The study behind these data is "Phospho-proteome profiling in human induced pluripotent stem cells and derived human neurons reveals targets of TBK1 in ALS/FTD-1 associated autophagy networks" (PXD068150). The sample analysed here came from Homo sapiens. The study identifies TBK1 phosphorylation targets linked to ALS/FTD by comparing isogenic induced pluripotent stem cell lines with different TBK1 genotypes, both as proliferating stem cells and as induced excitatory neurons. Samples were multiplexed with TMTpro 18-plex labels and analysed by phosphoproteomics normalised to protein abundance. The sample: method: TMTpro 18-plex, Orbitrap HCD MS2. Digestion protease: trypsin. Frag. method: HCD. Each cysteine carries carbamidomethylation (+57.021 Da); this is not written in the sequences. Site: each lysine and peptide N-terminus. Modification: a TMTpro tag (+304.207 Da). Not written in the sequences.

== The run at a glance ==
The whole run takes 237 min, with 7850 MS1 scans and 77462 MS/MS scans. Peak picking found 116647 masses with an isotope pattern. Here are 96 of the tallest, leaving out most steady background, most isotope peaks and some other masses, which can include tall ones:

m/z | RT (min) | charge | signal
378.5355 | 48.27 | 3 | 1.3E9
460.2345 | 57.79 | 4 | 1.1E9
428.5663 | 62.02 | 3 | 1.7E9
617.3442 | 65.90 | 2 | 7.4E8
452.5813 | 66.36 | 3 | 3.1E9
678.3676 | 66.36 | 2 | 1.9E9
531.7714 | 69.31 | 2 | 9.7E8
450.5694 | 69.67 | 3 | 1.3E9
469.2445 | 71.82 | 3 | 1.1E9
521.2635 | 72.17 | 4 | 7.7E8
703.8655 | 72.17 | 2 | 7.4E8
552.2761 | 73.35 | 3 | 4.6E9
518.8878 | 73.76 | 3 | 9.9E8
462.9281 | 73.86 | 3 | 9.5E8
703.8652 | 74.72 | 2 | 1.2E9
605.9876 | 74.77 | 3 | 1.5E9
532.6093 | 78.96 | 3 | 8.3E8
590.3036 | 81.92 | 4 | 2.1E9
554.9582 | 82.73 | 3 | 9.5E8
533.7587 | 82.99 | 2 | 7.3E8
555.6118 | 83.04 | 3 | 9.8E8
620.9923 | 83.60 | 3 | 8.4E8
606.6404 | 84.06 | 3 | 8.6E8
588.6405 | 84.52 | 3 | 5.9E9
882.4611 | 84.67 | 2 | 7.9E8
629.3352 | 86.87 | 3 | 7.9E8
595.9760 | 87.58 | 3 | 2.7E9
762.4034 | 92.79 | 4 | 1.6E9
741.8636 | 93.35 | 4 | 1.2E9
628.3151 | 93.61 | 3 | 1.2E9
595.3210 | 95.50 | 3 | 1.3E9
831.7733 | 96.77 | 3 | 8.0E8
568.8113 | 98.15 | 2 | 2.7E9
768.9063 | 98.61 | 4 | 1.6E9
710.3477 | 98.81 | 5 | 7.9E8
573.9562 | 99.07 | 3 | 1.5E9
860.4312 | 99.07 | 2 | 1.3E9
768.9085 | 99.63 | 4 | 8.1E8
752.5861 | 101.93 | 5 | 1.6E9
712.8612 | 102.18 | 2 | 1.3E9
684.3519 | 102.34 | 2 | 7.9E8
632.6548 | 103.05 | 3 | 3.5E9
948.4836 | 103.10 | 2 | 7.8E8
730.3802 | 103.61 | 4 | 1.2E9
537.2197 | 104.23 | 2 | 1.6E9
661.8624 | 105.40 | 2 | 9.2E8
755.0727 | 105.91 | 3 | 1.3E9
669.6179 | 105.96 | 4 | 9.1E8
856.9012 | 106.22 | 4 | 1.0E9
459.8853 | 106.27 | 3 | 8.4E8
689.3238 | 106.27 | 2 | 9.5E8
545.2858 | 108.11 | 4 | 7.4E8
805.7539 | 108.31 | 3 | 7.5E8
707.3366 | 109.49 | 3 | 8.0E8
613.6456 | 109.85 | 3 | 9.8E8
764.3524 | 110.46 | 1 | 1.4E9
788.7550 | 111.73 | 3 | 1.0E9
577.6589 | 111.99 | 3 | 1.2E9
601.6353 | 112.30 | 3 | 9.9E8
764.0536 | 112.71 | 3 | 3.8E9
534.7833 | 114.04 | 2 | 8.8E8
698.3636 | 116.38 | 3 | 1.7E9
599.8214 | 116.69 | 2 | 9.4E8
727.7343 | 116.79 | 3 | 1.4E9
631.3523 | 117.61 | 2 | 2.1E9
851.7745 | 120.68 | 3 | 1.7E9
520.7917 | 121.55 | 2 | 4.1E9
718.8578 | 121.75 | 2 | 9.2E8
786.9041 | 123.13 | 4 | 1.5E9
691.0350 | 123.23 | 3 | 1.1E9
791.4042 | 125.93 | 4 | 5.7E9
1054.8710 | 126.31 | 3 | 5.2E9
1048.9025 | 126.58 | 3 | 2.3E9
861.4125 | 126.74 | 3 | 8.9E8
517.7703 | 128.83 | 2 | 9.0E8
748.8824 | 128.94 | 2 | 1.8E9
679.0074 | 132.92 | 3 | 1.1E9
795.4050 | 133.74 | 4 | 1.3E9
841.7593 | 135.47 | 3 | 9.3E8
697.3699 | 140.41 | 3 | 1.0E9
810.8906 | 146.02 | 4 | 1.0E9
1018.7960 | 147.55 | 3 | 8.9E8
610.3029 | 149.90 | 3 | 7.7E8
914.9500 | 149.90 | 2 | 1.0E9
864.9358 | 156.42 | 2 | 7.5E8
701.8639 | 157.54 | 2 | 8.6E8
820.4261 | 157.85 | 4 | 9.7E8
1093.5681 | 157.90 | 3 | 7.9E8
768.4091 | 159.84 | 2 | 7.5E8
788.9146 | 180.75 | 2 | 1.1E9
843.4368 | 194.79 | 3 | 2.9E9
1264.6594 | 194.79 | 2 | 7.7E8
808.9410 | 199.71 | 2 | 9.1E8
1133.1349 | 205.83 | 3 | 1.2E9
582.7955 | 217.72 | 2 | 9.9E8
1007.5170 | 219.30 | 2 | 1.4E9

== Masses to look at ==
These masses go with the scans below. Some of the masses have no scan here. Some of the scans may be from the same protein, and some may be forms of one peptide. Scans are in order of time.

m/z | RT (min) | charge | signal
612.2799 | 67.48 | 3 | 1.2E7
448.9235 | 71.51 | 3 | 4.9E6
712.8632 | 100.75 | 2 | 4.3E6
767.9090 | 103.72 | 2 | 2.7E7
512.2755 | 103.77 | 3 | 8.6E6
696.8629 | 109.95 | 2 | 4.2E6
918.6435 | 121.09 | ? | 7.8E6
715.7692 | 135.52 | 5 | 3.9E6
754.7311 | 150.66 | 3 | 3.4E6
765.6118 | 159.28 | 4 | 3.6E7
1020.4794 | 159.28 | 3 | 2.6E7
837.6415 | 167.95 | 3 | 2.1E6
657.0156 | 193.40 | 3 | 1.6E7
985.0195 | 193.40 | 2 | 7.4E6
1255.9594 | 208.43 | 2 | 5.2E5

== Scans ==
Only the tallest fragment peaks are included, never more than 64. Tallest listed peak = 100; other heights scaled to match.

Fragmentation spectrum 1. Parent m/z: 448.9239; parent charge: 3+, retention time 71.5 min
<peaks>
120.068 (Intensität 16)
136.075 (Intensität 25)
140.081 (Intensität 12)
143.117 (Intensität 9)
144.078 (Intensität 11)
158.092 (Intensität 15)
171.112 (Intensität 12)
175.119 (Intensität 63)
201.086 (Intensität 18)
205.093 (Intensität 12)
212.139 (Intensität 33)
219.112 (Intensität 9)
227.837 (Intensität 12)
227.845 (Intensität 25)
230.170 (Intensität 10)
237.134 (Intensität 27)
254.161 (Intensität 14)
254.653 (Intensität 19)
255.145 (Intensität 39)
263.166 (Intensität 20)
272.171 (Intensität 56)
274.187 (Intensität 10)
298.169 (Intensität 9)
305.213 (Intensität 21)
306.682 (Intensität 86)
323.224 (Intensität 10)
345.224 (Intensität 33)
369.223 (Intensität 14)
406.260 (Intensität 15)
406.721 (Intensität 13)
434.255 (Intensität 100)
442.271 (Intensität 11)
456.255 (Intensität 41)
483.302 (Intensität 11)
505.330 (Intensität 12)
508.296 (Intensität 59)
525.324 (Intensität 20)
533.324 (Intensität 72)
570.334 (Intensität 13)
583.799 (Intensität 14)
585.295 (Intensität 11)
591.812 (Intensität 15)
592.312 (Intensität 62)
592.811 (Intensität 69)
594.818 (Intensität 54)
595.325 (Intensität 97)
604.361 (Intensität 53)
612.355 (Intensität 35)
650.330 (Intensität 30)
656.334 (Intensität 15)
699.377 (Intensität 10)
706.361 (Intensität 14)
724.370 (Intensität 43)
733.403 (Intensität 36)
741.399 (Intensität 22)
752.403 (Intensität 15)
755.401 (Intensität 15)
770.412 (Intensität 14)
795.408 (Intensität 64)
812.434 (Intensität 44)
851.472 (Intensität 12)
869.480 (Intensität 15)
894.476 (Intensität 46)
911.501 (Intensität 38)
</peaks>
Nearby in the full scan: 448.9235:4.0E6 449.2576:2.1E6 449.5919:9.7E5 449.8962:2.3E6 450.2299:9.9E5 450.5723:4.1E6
Fragment ions: 143.12 internal VA-CO | 158.09 y1-NH3+ | 171.11 internal VA | 175.12 y1+ | 201.09 internal AE | 254.16 y2-H2O+ | 254.65 y4-NH3++ | 255.15 y2-NH3+ | 263.17 y4++ | 272.17 y2+ | 298.17 y5-NH3++ | 305.21 intact tag | 306.68 y5++ | 406.26 a1+ | 406.72 y7++ | 434.26 b1+ | 456.26 y8++ | 505.33 a2+ | 508.30 y4-NH3+ | 525.32 y4+ | 533.32 b2+ | 595.33 y5-NH3+ | 604.36 b3+ | 612.36 y5+ | 724.37 y6-NH3+ | 733.40 b4+ | 741.40 y6+ | 795.41 y7-NH3+ | 812.43 y7+ | 894.48 y8-NH3+ | 911.50 y8+
Leading candidate: EVAESPRPR (confidence 99%)
Protein: Pleckstrin homology-like domain family B member 1 (PHLDB1, Q86UU1)

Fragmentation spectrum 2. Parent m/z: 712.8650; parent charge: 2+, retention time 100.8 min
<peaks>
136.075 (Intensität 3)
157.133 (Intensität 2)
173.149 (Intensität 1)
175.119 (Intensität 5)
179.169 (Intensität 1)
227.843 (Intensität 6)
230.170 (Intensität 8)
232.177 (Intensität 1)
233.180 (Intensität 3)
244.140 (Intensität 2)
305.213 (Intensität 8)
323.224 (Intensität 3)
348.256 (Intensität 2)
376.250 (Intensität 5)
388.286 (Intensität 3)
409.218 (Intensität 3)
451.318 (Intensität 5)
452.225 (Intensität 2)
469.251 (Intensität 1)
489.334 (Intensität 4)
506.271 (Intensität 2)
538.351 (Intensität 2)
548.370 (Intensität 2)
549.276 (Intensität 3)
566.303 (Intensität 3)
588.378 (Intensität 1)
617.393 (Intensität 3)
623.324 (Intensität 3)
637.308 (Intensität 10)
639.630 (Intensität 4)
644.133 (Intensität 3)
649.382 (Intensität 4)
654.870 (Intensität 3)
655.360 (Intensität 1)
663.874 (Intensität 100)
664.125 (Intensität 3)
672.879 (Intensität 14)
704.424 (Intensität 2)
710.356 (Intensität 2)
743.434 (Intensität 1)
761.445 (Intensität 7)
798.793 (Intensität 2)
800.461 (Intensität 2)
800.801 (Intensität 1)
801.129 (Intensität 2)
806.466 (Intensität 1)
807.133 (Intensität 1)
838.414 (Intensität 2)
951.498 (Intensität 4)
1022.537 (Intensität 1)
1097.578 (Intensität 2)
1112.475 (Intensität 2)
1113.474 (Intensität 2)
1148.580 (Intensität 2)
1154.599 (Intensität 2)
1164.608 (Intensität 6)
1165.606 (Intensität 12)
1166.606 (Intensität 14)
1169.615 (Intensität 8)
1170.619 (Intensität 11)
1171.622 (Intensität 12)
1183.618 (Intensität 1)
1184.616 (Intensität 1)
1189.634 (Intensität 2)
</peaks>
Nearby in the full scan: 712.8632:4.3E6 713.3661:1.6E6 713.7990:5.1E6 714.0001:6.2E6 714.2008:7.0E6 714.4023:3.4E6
Fragment ions: 175.12 y1+ | 244.14 y2-H3PO4+ | 305.21 intact tag | 348.26 a1+ | 376.25 b1+ | 469.25 y4-H3PO4+ | 489.33 b2+ | 566.30 y5-H3PO4+ | 617.39 b3+ | 623.32 y6-H3PO4+ | 663.87 p-H3PO4++ | 704.42 b4+ | 710.36 y7-H3PO4+ | 743.43 b5-H2O+ | 761.45 b5+ | 838.41 y8-H3PO4+ | 951.50 y9-H3PO4+
Leading candidate: ALQSGPPQS[Phospho]R (confidence 99%)
Protein: Insulin-like growth factor 2 mRNA-binding protein 3 (IGF2BP3, O00425)

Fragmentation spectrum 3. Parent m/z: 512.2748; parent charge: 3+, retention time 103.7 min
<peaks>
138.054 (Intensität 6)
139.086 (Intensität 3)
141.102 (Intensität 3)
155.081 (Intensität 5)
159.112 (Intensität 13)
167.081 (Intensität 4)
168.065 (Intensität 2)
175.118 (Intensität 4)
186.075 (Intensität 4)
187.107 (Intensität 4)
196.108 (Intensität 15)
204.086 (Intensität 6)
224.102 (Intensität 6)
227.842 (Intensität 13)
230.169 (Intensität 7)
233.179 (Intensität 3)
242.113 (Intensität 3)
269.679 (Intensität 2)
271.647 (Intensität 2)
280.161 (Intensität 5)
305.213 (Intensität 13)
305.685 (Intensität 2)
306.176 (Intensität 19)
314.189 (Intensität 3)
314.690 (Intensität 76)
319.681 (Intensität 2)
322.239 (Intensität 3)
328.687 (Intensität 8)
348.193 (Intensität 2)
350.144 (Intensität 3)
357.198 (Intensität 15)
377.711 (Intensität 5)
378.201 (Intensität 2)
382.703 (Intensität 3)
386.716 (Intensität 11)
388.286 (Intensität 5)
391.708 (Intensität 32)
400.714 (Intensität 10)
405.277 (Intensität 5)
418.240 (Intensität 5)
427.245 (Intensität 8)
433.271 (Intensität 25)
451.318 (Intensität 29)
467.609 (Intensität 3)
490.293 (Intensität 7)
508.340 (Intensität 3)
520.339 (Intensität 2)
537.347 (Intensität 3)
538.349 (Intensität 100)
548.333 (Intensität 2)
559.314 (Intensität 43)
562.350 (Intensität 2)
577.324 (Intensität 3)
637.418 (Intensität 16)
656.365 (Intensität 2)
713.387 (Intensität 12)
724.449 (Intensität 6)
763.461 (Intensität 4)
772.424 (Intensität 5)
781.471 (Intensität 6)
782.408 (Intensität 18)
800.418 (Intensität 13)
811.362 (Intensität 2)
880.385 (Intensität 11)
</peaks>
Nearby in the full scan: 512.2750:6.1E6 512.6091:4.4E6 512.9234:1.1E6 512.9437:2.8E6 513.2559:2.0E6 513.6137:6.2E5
Fragment ions: 155.08 internal PG | 159.11 internal SV-CO | 187.11 internal SV | 224.10 internal PGS-H2O | 242.11 internal PGS | 269.68 y2++ | 305.21 intact tag | 405.28 a1+ | 433.27 b1+ | 451.32 y1+ | 490.29 b2+ | 520.34 y2-H2O+ | 538.35 y2+ | 559.31 b3-H3PO4+ | 637.42 y3+ | 656.37 b4-H3PO4+ | 713.39 b5-H3PO4+ | 724.45 y4+ | 763.46 y5-H2O+ | 781.47 y5+ | 800.42 b6-H3PO4+ | 811.36 b5+ | 880.39 b6-H2O+
Leading candidate: QGS[Phospho]PGSVSK (confidence 99%)
Protein: Insulin-like growth factor 2 mRNA-binding protein 3 (IGF2BP3, O00425)

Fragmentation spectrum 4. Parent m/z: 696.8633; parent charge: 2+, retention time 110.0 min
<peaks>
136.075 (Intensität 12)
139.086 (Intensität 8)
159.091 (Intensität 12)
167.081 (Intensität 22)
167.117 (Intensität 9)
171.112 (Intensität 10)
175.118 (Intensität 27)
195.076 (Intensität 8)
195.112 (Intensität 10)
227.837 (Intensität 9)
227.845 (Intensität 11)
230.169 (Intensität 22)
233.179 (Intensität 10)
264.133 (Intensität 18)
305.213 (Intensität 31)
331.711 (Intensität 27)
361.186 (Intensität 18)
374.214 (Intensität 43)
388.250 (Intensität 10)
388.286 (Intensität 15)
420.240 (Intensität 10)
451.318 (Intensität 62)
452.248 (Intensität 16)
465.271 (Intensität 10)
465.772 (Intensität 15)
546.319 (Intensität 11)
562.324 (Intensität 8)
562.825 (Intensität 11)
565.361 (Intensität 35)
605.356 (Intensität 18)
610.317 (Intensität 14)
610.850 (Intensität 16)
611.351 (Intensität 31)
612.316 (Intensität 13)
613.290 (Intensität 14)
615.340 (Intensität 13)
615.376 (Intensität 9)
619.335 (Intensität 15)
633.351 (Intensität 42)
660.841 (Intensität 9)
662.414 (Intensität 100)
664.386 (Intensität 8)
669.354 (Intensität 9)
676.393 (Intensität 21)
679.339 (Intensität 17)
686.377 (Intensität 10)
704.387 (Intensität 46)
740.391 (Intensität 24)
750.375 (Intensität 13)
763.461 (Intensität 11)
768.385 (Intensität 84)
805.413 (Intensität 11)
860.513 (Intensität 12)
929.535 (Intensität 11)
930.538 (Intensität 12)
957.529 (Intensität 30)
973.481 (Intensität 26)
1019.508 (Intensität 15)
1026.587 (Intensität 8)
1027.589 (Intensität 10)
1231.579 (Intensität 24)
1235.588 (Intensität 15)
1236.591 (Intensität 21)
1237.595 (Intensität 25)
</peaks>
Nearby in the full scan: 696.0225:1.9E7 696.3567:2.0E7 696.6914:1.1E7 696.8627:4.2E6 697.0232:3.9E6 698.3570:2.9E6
Fragment ions: 159.09 immonium W | 175.12 y1+ | 305.21 intact tag | 374.21 y3+ | 420.24 b1+ | 619.34 b3+ | 805.41 b4+ | 973.48 y8+ | 1019.51 b6+
Leading candidate: DQAWVDAQR (confidence 90%)
Protein: E2F-associated phosphoprotein (EAPP, Q56P03)

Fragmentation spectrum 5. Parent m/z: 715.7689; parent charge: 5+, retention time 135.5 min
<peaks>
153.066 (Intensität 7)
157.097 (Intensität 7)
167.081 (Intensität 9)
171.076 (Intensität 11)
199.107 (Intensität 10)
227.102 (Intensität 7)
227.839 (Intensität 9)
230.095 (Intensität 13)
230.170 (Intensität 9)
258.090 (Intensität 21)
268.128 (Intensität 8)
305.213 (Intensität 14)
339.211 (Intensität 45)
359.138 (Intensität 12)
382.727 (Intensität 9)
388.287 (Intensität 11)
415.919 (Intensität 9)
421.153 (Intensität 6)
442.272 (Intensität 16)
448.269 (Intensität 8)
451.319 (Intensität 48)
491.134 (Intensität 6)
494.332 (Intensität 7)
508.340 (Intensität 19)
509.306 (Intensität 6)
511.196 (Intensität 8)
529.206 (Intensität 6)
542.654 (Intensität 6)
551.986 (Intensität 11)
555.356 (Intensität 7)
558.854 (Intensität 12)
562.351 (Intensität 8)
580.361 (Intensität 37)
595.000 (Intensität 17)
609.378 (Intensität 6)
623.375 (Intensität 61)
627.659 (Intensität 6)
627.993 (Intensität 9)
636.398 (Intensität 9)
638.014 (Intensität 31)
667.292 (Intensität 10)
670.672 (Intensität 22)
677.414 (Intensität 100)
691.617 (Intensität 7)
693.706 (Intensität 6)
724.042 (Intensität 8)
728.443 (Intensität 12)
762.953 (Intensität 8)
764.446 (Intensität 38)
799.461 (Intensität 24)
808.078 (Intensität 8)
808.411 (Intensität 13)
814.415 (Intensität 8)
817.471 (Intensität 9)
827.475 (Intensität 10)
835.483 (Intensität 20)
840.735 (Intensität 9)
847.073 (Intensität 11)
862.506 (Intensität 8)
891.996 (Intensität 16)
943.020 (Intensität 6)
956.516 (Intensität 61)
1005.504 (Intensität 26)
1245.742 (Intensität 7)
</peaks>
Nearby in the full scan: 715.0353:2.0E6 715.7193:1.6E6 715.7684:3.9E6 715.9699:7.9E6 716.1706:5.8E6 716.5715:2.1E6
Fragment ions: 199.11 internal EP-CO | 227.10 internal EP | 230.10 internal PC-CO | 258.09 internal PC | 305.21 intact tag | 339.21 y3++ | 359.14 internal PCT | 382.73 y4++ | 415.92 b5+++ | 442.27 b1+ | 448.27 b6+++ | 451.32 y1+ | 494.33 b3++ | 555.36 b2+ | 558.85 b4++ | 562.35 y2-H2O+ | 580.36 y2+ | 623.38 b5++ | 627.66 b10+++ | 627.99 b10+++ iso1 | 670.67 b11+++ | 677.41 y3+ | 728.44 b7++ | 762.95 b8-H3PO4++ | 764.45 y4+ | 817.47 y5-H2O+ | 827.48 b9-H3PO4++ | 835.48 y5+ | 892.00 b10-H3PO4++ | 956.52 b11-H3PO4++ | 1005.50 b11++ | 1245.74 b5+
Leading candidate: HIKEEPLS[Phospho]EEEPCTSTAIASPEK (confidence 99%)
Protein: Nucleolar protein 58 (NOP58, Q9Y2X3)

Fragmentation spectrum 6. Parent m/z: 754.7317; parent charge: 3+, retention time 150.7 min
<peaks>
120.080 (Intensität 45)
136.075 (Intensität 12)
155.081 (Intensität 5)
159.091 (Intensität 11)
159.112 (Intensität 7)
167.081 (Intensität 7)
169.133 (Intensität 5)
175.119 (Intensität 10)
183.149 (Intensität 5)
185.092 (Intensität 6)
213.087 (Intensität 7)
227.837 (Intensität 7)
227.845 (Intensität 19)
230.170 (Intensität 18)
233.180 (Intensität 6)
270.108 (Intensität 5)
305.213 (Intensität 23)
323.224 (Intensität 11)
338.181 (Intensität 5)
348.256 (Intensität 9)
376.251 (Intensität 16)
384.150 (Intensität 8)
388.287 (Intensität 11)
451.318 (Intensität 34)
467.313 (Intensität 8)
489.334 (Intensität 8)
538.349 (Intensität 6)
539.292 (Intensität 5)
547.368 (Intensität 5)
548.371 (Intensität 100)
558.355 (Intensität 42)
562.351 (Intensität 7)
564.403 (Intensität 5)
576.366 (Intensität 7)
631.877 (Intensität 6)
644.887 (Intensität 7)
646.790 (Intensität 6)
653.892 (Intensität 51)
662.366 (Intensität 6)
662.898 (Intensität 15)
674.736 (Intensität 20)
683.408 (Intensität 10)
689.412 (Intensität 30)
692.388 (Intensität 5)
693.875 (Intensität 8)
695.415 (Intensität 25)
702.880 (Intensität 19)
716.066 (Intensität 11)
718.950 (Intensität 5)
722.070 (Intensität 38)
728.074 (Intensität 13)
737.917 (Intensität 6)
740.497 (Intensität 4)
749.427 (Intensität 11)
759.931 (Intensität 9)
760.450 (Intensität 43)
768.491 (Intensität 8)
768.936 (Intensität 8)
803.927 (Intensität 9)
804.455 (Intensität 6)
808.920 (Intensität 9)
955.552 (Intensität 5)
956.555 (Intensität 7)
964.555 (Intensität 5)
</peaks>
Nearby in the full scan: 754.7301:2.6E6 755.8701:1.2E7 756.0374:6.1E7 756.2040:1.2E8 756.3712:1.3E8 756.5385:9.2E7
Fragment ions: 305.21 intact tag | 348.26 a1+ | 376.25 b1+ | 451.32 y1+ | 489.33 b2+ | 548.37 y2+ | 558.36 b3-H3PO4+ | 702.88 b10-H3PO4++ | 722.07 p-H3PO4+++ | 760.45 y4+ | 768.49 b5-H3PO4+ | 803.93 y11++ | 808.92 b12-H3PO4++
Leading candidate: ALS[Phospho]PLPTRTT[Phospho]PDPK (confidence 70%); else ALS[Phospho]PLPT[Phospho]RTTPDPK (confidence 15%); else ALS[Phospho]PLPTRT[Phospho]TPDPK (confidence 15%)
Too few site-determining ions to place the modification firmly.
Protein: Pleckstrin homology-like domain family B member 1 (PHLDB1, Q86UU1)

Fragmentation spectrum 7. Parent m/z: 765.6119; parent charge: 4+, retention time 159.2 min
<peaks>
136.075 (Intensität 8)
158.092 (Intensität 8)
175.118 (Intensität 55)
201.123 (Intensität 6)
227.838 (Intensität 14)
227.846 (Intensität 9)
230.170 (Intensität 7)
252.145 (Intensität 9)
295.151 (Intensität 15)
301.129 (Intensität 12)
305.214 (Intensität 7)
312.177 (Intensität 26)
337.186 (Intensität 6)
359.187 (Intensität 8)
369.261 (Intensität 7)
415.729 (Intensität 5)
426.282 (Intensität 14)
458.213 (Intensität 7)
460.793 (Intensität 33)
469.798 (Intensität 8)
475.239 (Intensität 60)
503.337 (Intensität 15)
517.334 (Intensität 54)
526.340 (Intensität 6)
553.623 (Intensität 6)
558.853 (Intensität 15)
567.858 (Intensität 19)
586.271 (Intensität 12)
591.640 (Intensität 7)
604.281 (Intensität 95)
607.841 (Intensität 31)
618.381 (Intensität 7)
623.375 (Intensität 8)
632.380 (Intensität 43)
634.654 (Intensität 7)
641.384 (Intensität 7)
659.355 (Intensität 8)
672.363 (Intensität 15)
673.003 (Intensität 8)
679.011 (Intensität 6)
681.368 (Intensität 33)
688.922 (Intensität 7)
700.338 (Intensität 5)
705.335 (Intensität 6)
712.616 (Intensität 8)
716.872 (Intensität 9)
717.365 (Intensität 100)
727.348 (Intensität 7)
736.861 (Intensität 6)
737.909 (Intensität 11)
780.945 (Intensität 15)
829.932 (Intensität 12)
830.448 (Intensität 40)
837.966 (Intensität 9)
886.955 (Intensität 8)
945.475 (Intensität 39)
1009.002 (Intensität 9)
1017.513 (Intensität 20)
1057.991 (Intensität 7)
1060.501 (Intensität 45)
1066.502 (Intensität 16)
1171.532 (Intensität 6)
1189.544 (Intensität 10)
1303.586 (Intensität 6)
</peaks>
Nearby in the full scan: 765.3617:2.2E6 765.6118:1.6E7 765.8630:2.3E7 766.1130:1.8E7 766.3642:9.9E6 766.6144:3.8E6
Fragment ions: 136.08 immonium Y | 158.09 y1-NH3+ | 175.12 y1+ | 295.15 y2-NH3+ | 301.13 internal YH | 305.21 intact tag | 312.18 y2+ | 359.19 y5++ | 369.26 b1++ | 415.73 y6++ | 426.28 b2++ | 458.21 y3-NH3+ | 460.79 b3-H3PO4++ | 475.24 y3+ | 517.33 b4-H3PO4++ | 567.86 b5-H3PO4++ | 586.27 y4-H2O+ | 604.28 y4+ | 607.84 b5-H2O++ | 632.38 b6-H3PO4++ | 672.36 b6-H2O++ | 681.37 b6++ | 688.92 b7-H3PO4++ | 700.34 y5-NH3+ | 717.37 y5+ | 737.91 b7++ | 829.93 b9-H3PO4++ | 830.45 y6+ | 886.96 b10-H3PO4++ | 945.48 y7+ | 1060.50 y8+ | 1066.50 b13-H3PO4++ | 1171.53 y9-H2O+ | 1189.54 y9+ | 1303.59 y10+
Leading candidate: KNS[Phospho]ITEIS[Phospho]DNEDDLLEYHR (confidence 75%); else KNSIT[Phospho]EIS[Phospho]DNEDDLLEYHR (confidence 20%)
Too few site-determining ions to place the modification firmly.
Protein: Pleckstrin homology-like domain family B member 1 (PHLDB1, Q86UU1)

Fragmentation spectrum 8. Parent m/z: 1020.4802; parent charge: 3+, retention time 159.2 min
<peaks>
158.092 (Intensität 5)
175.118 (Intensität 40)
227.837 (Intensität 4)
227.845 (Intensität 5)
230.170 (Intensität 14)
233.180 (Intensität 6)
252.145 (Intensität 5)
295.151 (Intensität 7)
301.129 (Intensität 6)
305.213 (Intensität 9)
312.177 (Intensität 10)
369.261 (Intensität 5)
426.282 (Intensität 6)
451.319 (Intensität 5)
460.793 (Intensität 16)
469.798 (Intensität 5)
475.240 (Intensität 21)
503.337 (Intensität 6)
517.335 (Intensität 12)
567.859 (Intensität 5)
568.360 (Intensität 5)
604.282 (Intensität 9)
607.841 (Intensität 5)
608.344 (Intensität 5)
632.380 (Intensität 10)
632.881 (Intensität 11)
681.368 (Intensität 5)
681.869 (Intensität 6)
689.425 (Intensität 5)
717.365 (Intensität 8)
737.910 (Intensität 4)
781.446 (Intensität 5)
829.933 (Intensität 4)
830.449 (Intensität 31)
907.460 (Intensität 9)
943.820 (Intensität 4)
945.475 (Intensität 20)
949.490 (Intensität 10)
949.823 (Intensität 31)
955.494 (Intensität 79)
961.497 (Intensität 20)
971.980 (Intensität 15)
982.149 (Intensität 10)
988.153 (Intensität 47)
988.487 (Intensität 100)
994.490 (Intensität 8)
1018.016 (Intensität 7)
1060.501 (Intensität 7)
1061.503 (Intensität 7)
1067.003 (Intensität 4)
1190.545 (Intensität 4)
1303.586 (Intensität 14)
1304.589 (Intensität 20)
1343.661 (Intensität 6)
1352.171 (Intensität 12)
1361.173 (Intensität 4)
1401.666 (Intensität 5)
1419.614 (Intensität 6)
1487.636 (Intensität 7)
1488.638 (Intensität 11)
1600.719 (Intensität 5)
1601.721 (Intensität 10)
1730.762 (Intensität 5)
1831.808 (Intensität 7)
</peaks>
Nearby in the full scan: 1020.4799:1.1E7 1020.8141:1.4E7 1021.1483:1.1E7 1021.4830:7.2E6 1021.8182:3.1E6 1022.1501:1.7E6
Fragment ions: 158.09 y1-NH3+ | 175.12 y1+ | 295.15 y2-NH3+ | 305.21 intact tag | 312.18 y2+ | 369.26 b1++ | 426.28 b2++ | 460.79 b3-H3PO4++ | 475.24 y3+ | 517.34 b4-H3PO4++ | 567.86 b5-H3PO4++ | 568.36 b5-H3PO4++ iso1 | 604.28 y4+ | 607.84 b5-H2O++ | 608.34 b5-H2O++ iso1 | 632.38 b6-H3PO4++ | 632.88 b6-H3PO4++ iso1 | 681.37 b6++ | 681.87 b6++ iso1 | 717.37 y5+ | 737.91 b7++ | 829.93 b9-H3PO4++ | 830.45 y6+ | 945.48 y7+ | 1060.50 y8+ | 1061.50 y8+ iso1 | 1303.59 y10+ | 1304.59 y10+ iso1 | 1487.64 y12-H3PO4+ | 1488.64 y12-H3PO4+ iso1 | 1600.72 y13-H3PO4+ | 1601.72 y13-H3PO4+ iso1
Leading candidate: KNS[Phospho]ITEIS[Phospho]DNEDDLLEYHR (confidence 98%)
Protein: Pleckstrin homology-like domain family B member 1 (PHLDB1, Q86UU1)

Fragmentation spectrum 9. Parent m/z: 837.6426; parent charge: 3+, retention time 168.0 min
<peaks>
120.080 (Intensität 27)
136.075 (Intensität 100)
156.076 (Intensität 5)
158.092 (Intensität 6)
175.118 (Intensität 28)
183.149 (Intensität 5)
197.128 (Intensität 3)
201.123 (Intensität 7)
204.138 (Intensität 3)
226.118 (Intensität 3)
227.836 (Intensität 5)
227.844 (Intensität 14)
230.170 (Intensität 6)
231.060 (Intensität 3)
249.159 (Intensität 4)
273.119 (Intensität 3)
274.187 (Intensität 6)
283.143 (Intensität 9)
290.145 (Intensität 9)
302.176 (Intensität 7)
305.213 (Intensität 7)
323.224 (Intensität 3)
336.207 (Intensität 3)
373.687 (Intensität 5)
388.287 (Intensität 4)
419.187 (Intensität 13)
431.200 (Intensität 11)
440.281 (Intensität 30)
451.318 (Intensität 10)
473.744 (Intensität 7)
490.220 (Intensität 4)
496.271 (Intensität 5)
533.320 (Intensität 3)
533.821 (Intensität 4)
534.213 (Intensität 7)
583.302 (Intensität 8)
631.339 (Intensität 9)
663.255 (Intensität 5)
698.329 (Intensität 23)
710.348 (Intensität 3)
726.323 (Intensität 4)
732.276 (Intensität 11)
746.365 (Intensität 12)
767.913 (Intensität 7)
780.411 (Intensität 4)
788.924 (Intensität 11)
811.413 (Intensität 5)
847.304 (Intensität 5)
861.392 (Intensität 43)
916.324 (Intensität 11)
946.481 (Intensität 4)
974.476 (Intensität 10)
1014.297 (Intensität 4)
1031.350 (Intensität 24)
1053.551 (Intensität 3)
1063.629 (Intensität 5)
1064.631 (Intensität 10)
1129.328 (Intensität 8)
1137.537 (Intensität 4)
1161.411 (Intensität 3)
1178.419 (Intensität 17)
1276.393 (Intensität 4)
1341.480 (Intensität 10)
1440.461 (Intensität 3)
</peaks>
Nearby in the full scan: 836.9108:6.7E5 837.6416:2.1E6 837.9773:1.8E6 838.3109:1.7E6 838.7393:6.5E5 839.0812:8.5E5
Fragment ions: 120.08 immonium F | 136.08 immonium Y | 158.09 y1-NH3+ | 175.12 y1+ | 231.06 internal DD | 273.12 y2-NH3+ | 290.15 y2+ | 305.21 intact tag | 419.19 y3+ | 440.28 a1+ | 534.21 y4+ | 631.34 b2+ | 663.26 y5+ | 732.28 y6-H3PO4+ | 746.37 b3+ | 847.30 y7-H3PO4+ | 861.39 b4+ | 946.48 a5+ | 974.48 b5+ | 1014.30 y8-H3PO4+ | 1129.33 y9-H3PO4+ | 1137.54 b6+ | 1276.39 y10-H3PO4+
Leading candidate: YYDDIYFDS[Phospho]DS[Phospho]EDEDR (confidence 99%)
Protein: E2F-associated phosphoprotein (EAPP, Q56P03)

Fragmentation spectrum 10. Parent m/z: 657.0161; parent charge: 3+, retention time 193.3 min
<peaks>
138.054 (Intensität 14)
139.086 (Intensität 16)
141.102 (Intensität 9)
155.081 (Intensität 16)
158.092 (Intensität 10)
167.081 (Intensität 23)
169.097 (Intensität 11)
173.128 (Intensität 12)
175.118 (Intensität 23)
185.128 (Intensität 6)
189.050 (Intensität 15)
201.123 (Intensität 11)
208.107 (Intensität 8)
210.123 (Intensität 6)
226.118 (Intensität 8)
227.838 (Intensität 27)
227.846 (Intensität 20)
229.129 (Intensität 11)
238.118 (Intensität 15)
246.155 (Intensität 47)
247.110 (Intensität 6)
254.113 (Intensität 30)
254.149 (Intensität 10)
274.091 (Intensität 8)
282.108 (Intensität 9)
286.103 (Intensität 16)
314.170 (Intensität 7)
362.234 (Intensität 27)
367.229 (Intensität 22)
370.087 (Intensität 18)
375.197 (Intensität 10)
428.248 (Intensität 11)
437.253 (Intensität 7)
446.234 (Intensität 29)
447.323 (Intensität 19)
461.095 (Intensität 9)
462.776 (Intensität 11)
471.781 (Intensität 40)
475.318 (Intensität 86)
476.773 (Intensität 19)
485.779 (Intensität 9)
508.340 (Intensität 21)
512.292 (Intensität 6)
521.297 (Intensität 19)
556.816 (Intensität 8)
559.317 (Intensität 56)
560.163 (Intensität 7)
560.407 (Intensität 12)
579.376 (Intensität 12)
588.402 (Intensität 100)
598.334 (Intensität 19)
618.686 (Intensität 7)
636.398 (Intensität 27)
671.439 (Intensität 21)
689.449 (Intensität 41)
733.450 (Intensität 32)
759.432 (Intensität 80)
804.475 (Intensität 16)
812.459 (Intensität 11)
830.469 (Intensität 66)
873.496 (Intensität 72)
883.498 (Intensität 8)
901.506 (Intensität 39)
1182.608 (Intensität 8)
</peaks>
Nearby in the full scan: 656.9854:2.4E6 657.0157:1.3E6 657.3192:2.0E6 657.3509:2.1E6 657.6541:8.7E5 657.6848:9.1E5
Fragment ions: 141.10 internal PA-CO | 158.09 y1-NH3+ | 169.10 internal PA | 173.13 internal TV-CO | 175.12 y1+ | 185.13 internal LA | 201.12 internal TV | 229.13 y2-NH3+ | 246.16 y2+ | 314.17 internal LAE | 362.23 b1+ | 375.20 y3+ | 446.23 y4+ | 447.32 a2+ | 475.32 b2+ | 559.32 y5+ | 560.41 a3+ | 588.40 b3+ | 671.44 b4-H2O+ | 689.45 b4+ | 759.43 y7+ | 804.48 b5+ | 812.46 y8-H2O+ | 830.47 y8+ | 873.50 b6-H3PO4+ | 883.50 y9-H2O+ | 901.51 y9+ | 1182.61 y12-H3PO4+
Leading candidate: GLLTDS[Phospho]PAATVLAEAR (confidence 99%)
Protein: Pleckstrin homology-like domain family B member 1 (PHLDB1, Q86UU1)

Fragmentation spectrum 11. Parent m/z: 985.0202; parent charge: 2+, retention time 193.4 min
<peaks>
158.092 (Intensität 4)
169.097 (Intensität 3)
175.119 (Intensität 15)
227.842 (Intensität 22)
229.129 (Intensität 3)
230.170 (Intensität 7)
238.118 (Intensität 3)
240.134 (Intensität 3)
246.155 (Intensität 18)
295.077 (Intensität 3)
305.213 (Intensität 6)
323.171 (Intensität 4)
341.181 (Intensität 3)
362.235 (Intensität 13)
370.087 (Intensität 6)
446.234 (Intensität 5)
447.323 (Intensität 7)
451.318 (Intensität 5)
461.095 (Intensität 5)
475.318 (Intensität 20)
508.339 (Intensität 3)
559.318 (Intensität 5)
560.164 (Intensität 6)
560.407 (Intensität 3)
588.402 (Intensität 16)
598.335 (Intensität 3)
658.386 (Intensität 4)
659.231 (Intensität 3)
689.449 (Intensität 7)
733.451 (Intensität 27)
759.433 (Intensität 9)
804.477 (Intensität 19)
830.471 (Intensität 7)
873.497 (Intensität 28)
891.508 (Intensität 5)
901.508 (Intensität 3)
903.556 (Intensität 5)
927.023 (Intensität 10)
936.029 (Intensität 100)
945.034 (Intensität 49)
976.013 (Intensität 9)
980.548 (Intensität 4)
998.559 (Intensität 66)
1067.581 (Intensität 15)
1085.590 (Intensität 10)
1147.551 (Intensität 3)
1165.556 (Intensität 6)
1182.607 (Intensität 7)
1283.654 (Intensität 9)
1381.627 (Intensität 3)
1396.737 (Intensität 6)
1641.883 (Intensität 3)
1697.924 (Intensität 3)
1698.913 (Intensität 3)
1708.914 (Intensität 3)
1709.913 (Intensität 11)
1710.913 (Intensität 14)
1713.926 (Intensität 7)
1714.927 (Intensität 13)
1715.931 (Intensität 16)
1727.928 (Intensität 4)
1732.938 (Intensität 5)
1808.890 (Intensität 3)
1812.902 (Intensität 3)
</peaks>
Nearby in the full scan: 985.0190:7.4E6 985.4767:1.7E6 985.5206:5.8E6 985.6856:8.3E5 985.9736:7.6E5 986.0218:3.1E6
The same neutral mass as scan 10, at another charge and at about the same time. The peaks in common include that scan's b5+, y1+, y2+, y4+, y5+, y7+, y8+ and y9+.
Fragment ions: 158.09 y1-NH3+ | 169.10 internal PA | 175.12 y1+ | 229.13 y2-NH3+ | 240.13 internal PAA | 246.16 y2+ | 305.21 intact tag | 341.18 internal PAAT | 362.24 b1+ | 446.23 y4+ | 447.32 a2+ | 475.32 b2+ | 559.32 y5+ | 560.41 a3+ | 588.40 b3+ | 658.39 y6+ | 689.45 b4+ | 759.43 y7+ | 804.48 b5+ | 830.47 y8+ | 873.50 b6-H3PO4+ | 901.51 y9+ | 936.03 p-H3PO4++ | 976.01 p-H2O++ | 980.55 y10-H2O+ | 998.56 y10+ | 1067.58 y11-H3PO4+ | 1147.55 y11-H2O+ | 1165.56 y11+ | 1182.61 y12-H3PO4+ | 1283.65 y13-H3PO4+ | 1381.63 y13+ | 1396.74 y14-H3PO4+
Leading candidate: GLLTDS[Phospho]PAATVLAEAR (confidence 99%)
Protein: Pleckstrin homology-like domain family B member 1 (PHLDB1, Q86UU1)

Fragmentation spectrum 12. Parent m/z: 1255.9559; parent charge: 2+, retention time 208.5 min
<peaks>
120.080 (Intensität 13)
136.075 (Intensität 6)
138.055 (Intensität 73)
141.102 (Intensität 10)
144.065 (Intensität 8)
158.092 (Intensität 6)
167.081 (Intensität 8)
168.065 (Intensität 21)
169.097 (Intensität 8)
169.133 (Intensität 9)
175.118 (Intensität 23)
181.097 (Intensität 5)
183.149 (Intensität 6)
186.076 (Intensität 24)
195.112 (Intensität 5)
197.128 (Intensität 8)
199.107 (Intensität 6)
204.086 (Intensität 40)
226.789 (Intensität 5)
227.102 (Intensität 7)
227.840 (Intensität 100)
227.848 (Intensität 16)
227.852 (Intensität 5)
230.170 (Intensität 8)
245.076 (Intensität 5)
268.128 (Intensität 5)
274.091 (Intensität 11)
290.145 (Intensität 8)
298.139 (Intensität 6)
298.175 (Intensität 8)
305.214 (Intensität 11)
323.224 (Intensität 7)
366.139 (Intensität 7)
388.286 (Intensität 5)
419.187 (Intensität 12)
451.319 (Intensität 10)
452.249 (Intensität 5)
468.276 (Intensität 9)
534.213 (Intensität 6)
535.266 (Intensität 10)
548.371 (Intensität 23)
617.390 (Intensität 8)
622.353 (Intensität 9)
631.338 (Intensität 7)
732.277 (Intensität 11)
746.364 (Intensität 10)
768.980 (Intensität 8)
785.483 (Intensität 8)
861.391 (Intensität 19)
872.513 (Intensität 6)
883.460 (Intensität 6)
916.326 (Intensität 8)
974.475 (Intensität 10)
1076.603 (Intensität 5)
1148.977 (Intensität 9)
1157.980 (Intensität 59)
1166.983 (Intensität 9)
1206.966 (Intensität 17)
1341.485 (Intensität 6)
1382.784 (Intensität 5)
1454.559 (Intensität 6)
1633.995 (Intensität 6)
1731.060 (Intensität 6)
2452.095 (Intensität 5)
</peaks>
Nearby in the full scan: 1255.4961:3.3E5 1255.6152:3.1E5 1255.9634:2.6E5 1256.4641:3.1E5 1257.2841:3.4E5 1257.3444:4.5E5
The same neutral mass as scan 9, in a different charge state, but 41 min later. Shared peaks include that scan's b2+, b3+, b4+, b5+, y1+, y2+, y3+ and y4+.
Fragment ions: 120.08 immonium F | 136.08 immonium Y | 158.09 y1-NH3+ | 175.12 y1+ | 290.15 y2+ | 305.21 intact tag | 419.19 y3+ | 468.28 b1+ | 534.21 y4+ | 631.34 b2+ | 732.28 y6-H3PO4+ | 746.36 b3+ | 861.39 b4+ | 974.48 b5+ | 1206.97 p-H3PO4++
Leading candidate: YYDDIYFDS[Phospho]DS[Phospho]EDEDR (confidence 70%); else YYDDIY[Phospho]FDSDS[Phospho]EDEDR (confidence 25%)
Too few site-determining ions to place the modification firmly.
Protein: E2F-associated phosphoprotein (EAPP, Q56P03)

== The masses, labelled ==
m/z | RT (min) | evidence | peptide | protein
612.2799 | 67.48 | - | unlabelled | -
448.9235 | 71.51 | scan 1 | EVAESPRPR | PHLDB1
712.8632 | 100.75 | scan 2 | ALQSGPPQS[Phospho]R | IGF2BP3
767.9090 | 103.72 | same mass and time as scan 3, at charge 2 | QGS[Phospho]PGSVSK | IGF2BP3
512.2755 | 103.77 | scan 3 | QGS[Phospho]PGSVSK | IGF2BP3
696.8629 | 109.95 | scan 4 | DQAWVDAQR | EAPP
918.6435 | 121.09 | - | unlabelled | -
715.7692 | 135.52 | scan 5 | HIKEEPLS[Phospho]EEEPCTSTAIASPEK | NOP58
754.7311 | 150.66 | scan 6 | ALS[Phospho]PLPTRTT[Phospho]PDPK (site uncertain) | PHLDB1
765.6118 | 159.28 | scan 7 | KNS[Phospho]ITEIS[Phospho]DNEDDLLEYHR (site uncertain) | PHLDB1
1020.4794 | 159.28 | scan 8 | KNS[Phospho]ITEIS[Phospho]DNEDDLLEYHR | PHLDB1
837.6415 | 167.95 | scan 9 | YYDDIYFDS[Phospho]DS[Phospho]EDEDR | EAPP
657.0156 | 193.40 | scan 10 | GLLTDS[Phospho]PAATVLAEAR | PHLDB1
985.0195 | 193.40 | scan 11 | GLLTDS[Phospho]PAATVLAEAR | PHLDB1
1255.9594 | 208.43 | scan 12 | YYDDIYFDS[Phospho]DS[Phospho]EDEDR (site uncertain) | EAPP

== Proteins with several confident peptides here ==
- Scans 1, 6, 7, 8, 10 and 11: 4 peptides of Pleckstrin homology-like domain family B member 1 (PHLDB1, Q86UU1). These scans cover residues 329-344, 468-481, 485-493 and 576-594 of its 1377 residues.
- Scans 2 and 3: 2 peptides of Insulin-like growth factor 2 mRNA-binding protein 3 (IGF2BP3, O00425). These scans cover residues 182-190 and 568-577 of its 579 residues.
- Scans 4, 9 and 12: 2 peptides of E2F-associated phosphoprotein (EAPP, Q56P03). These scans cover residues 101-116 and 147-155 of its 285 residues.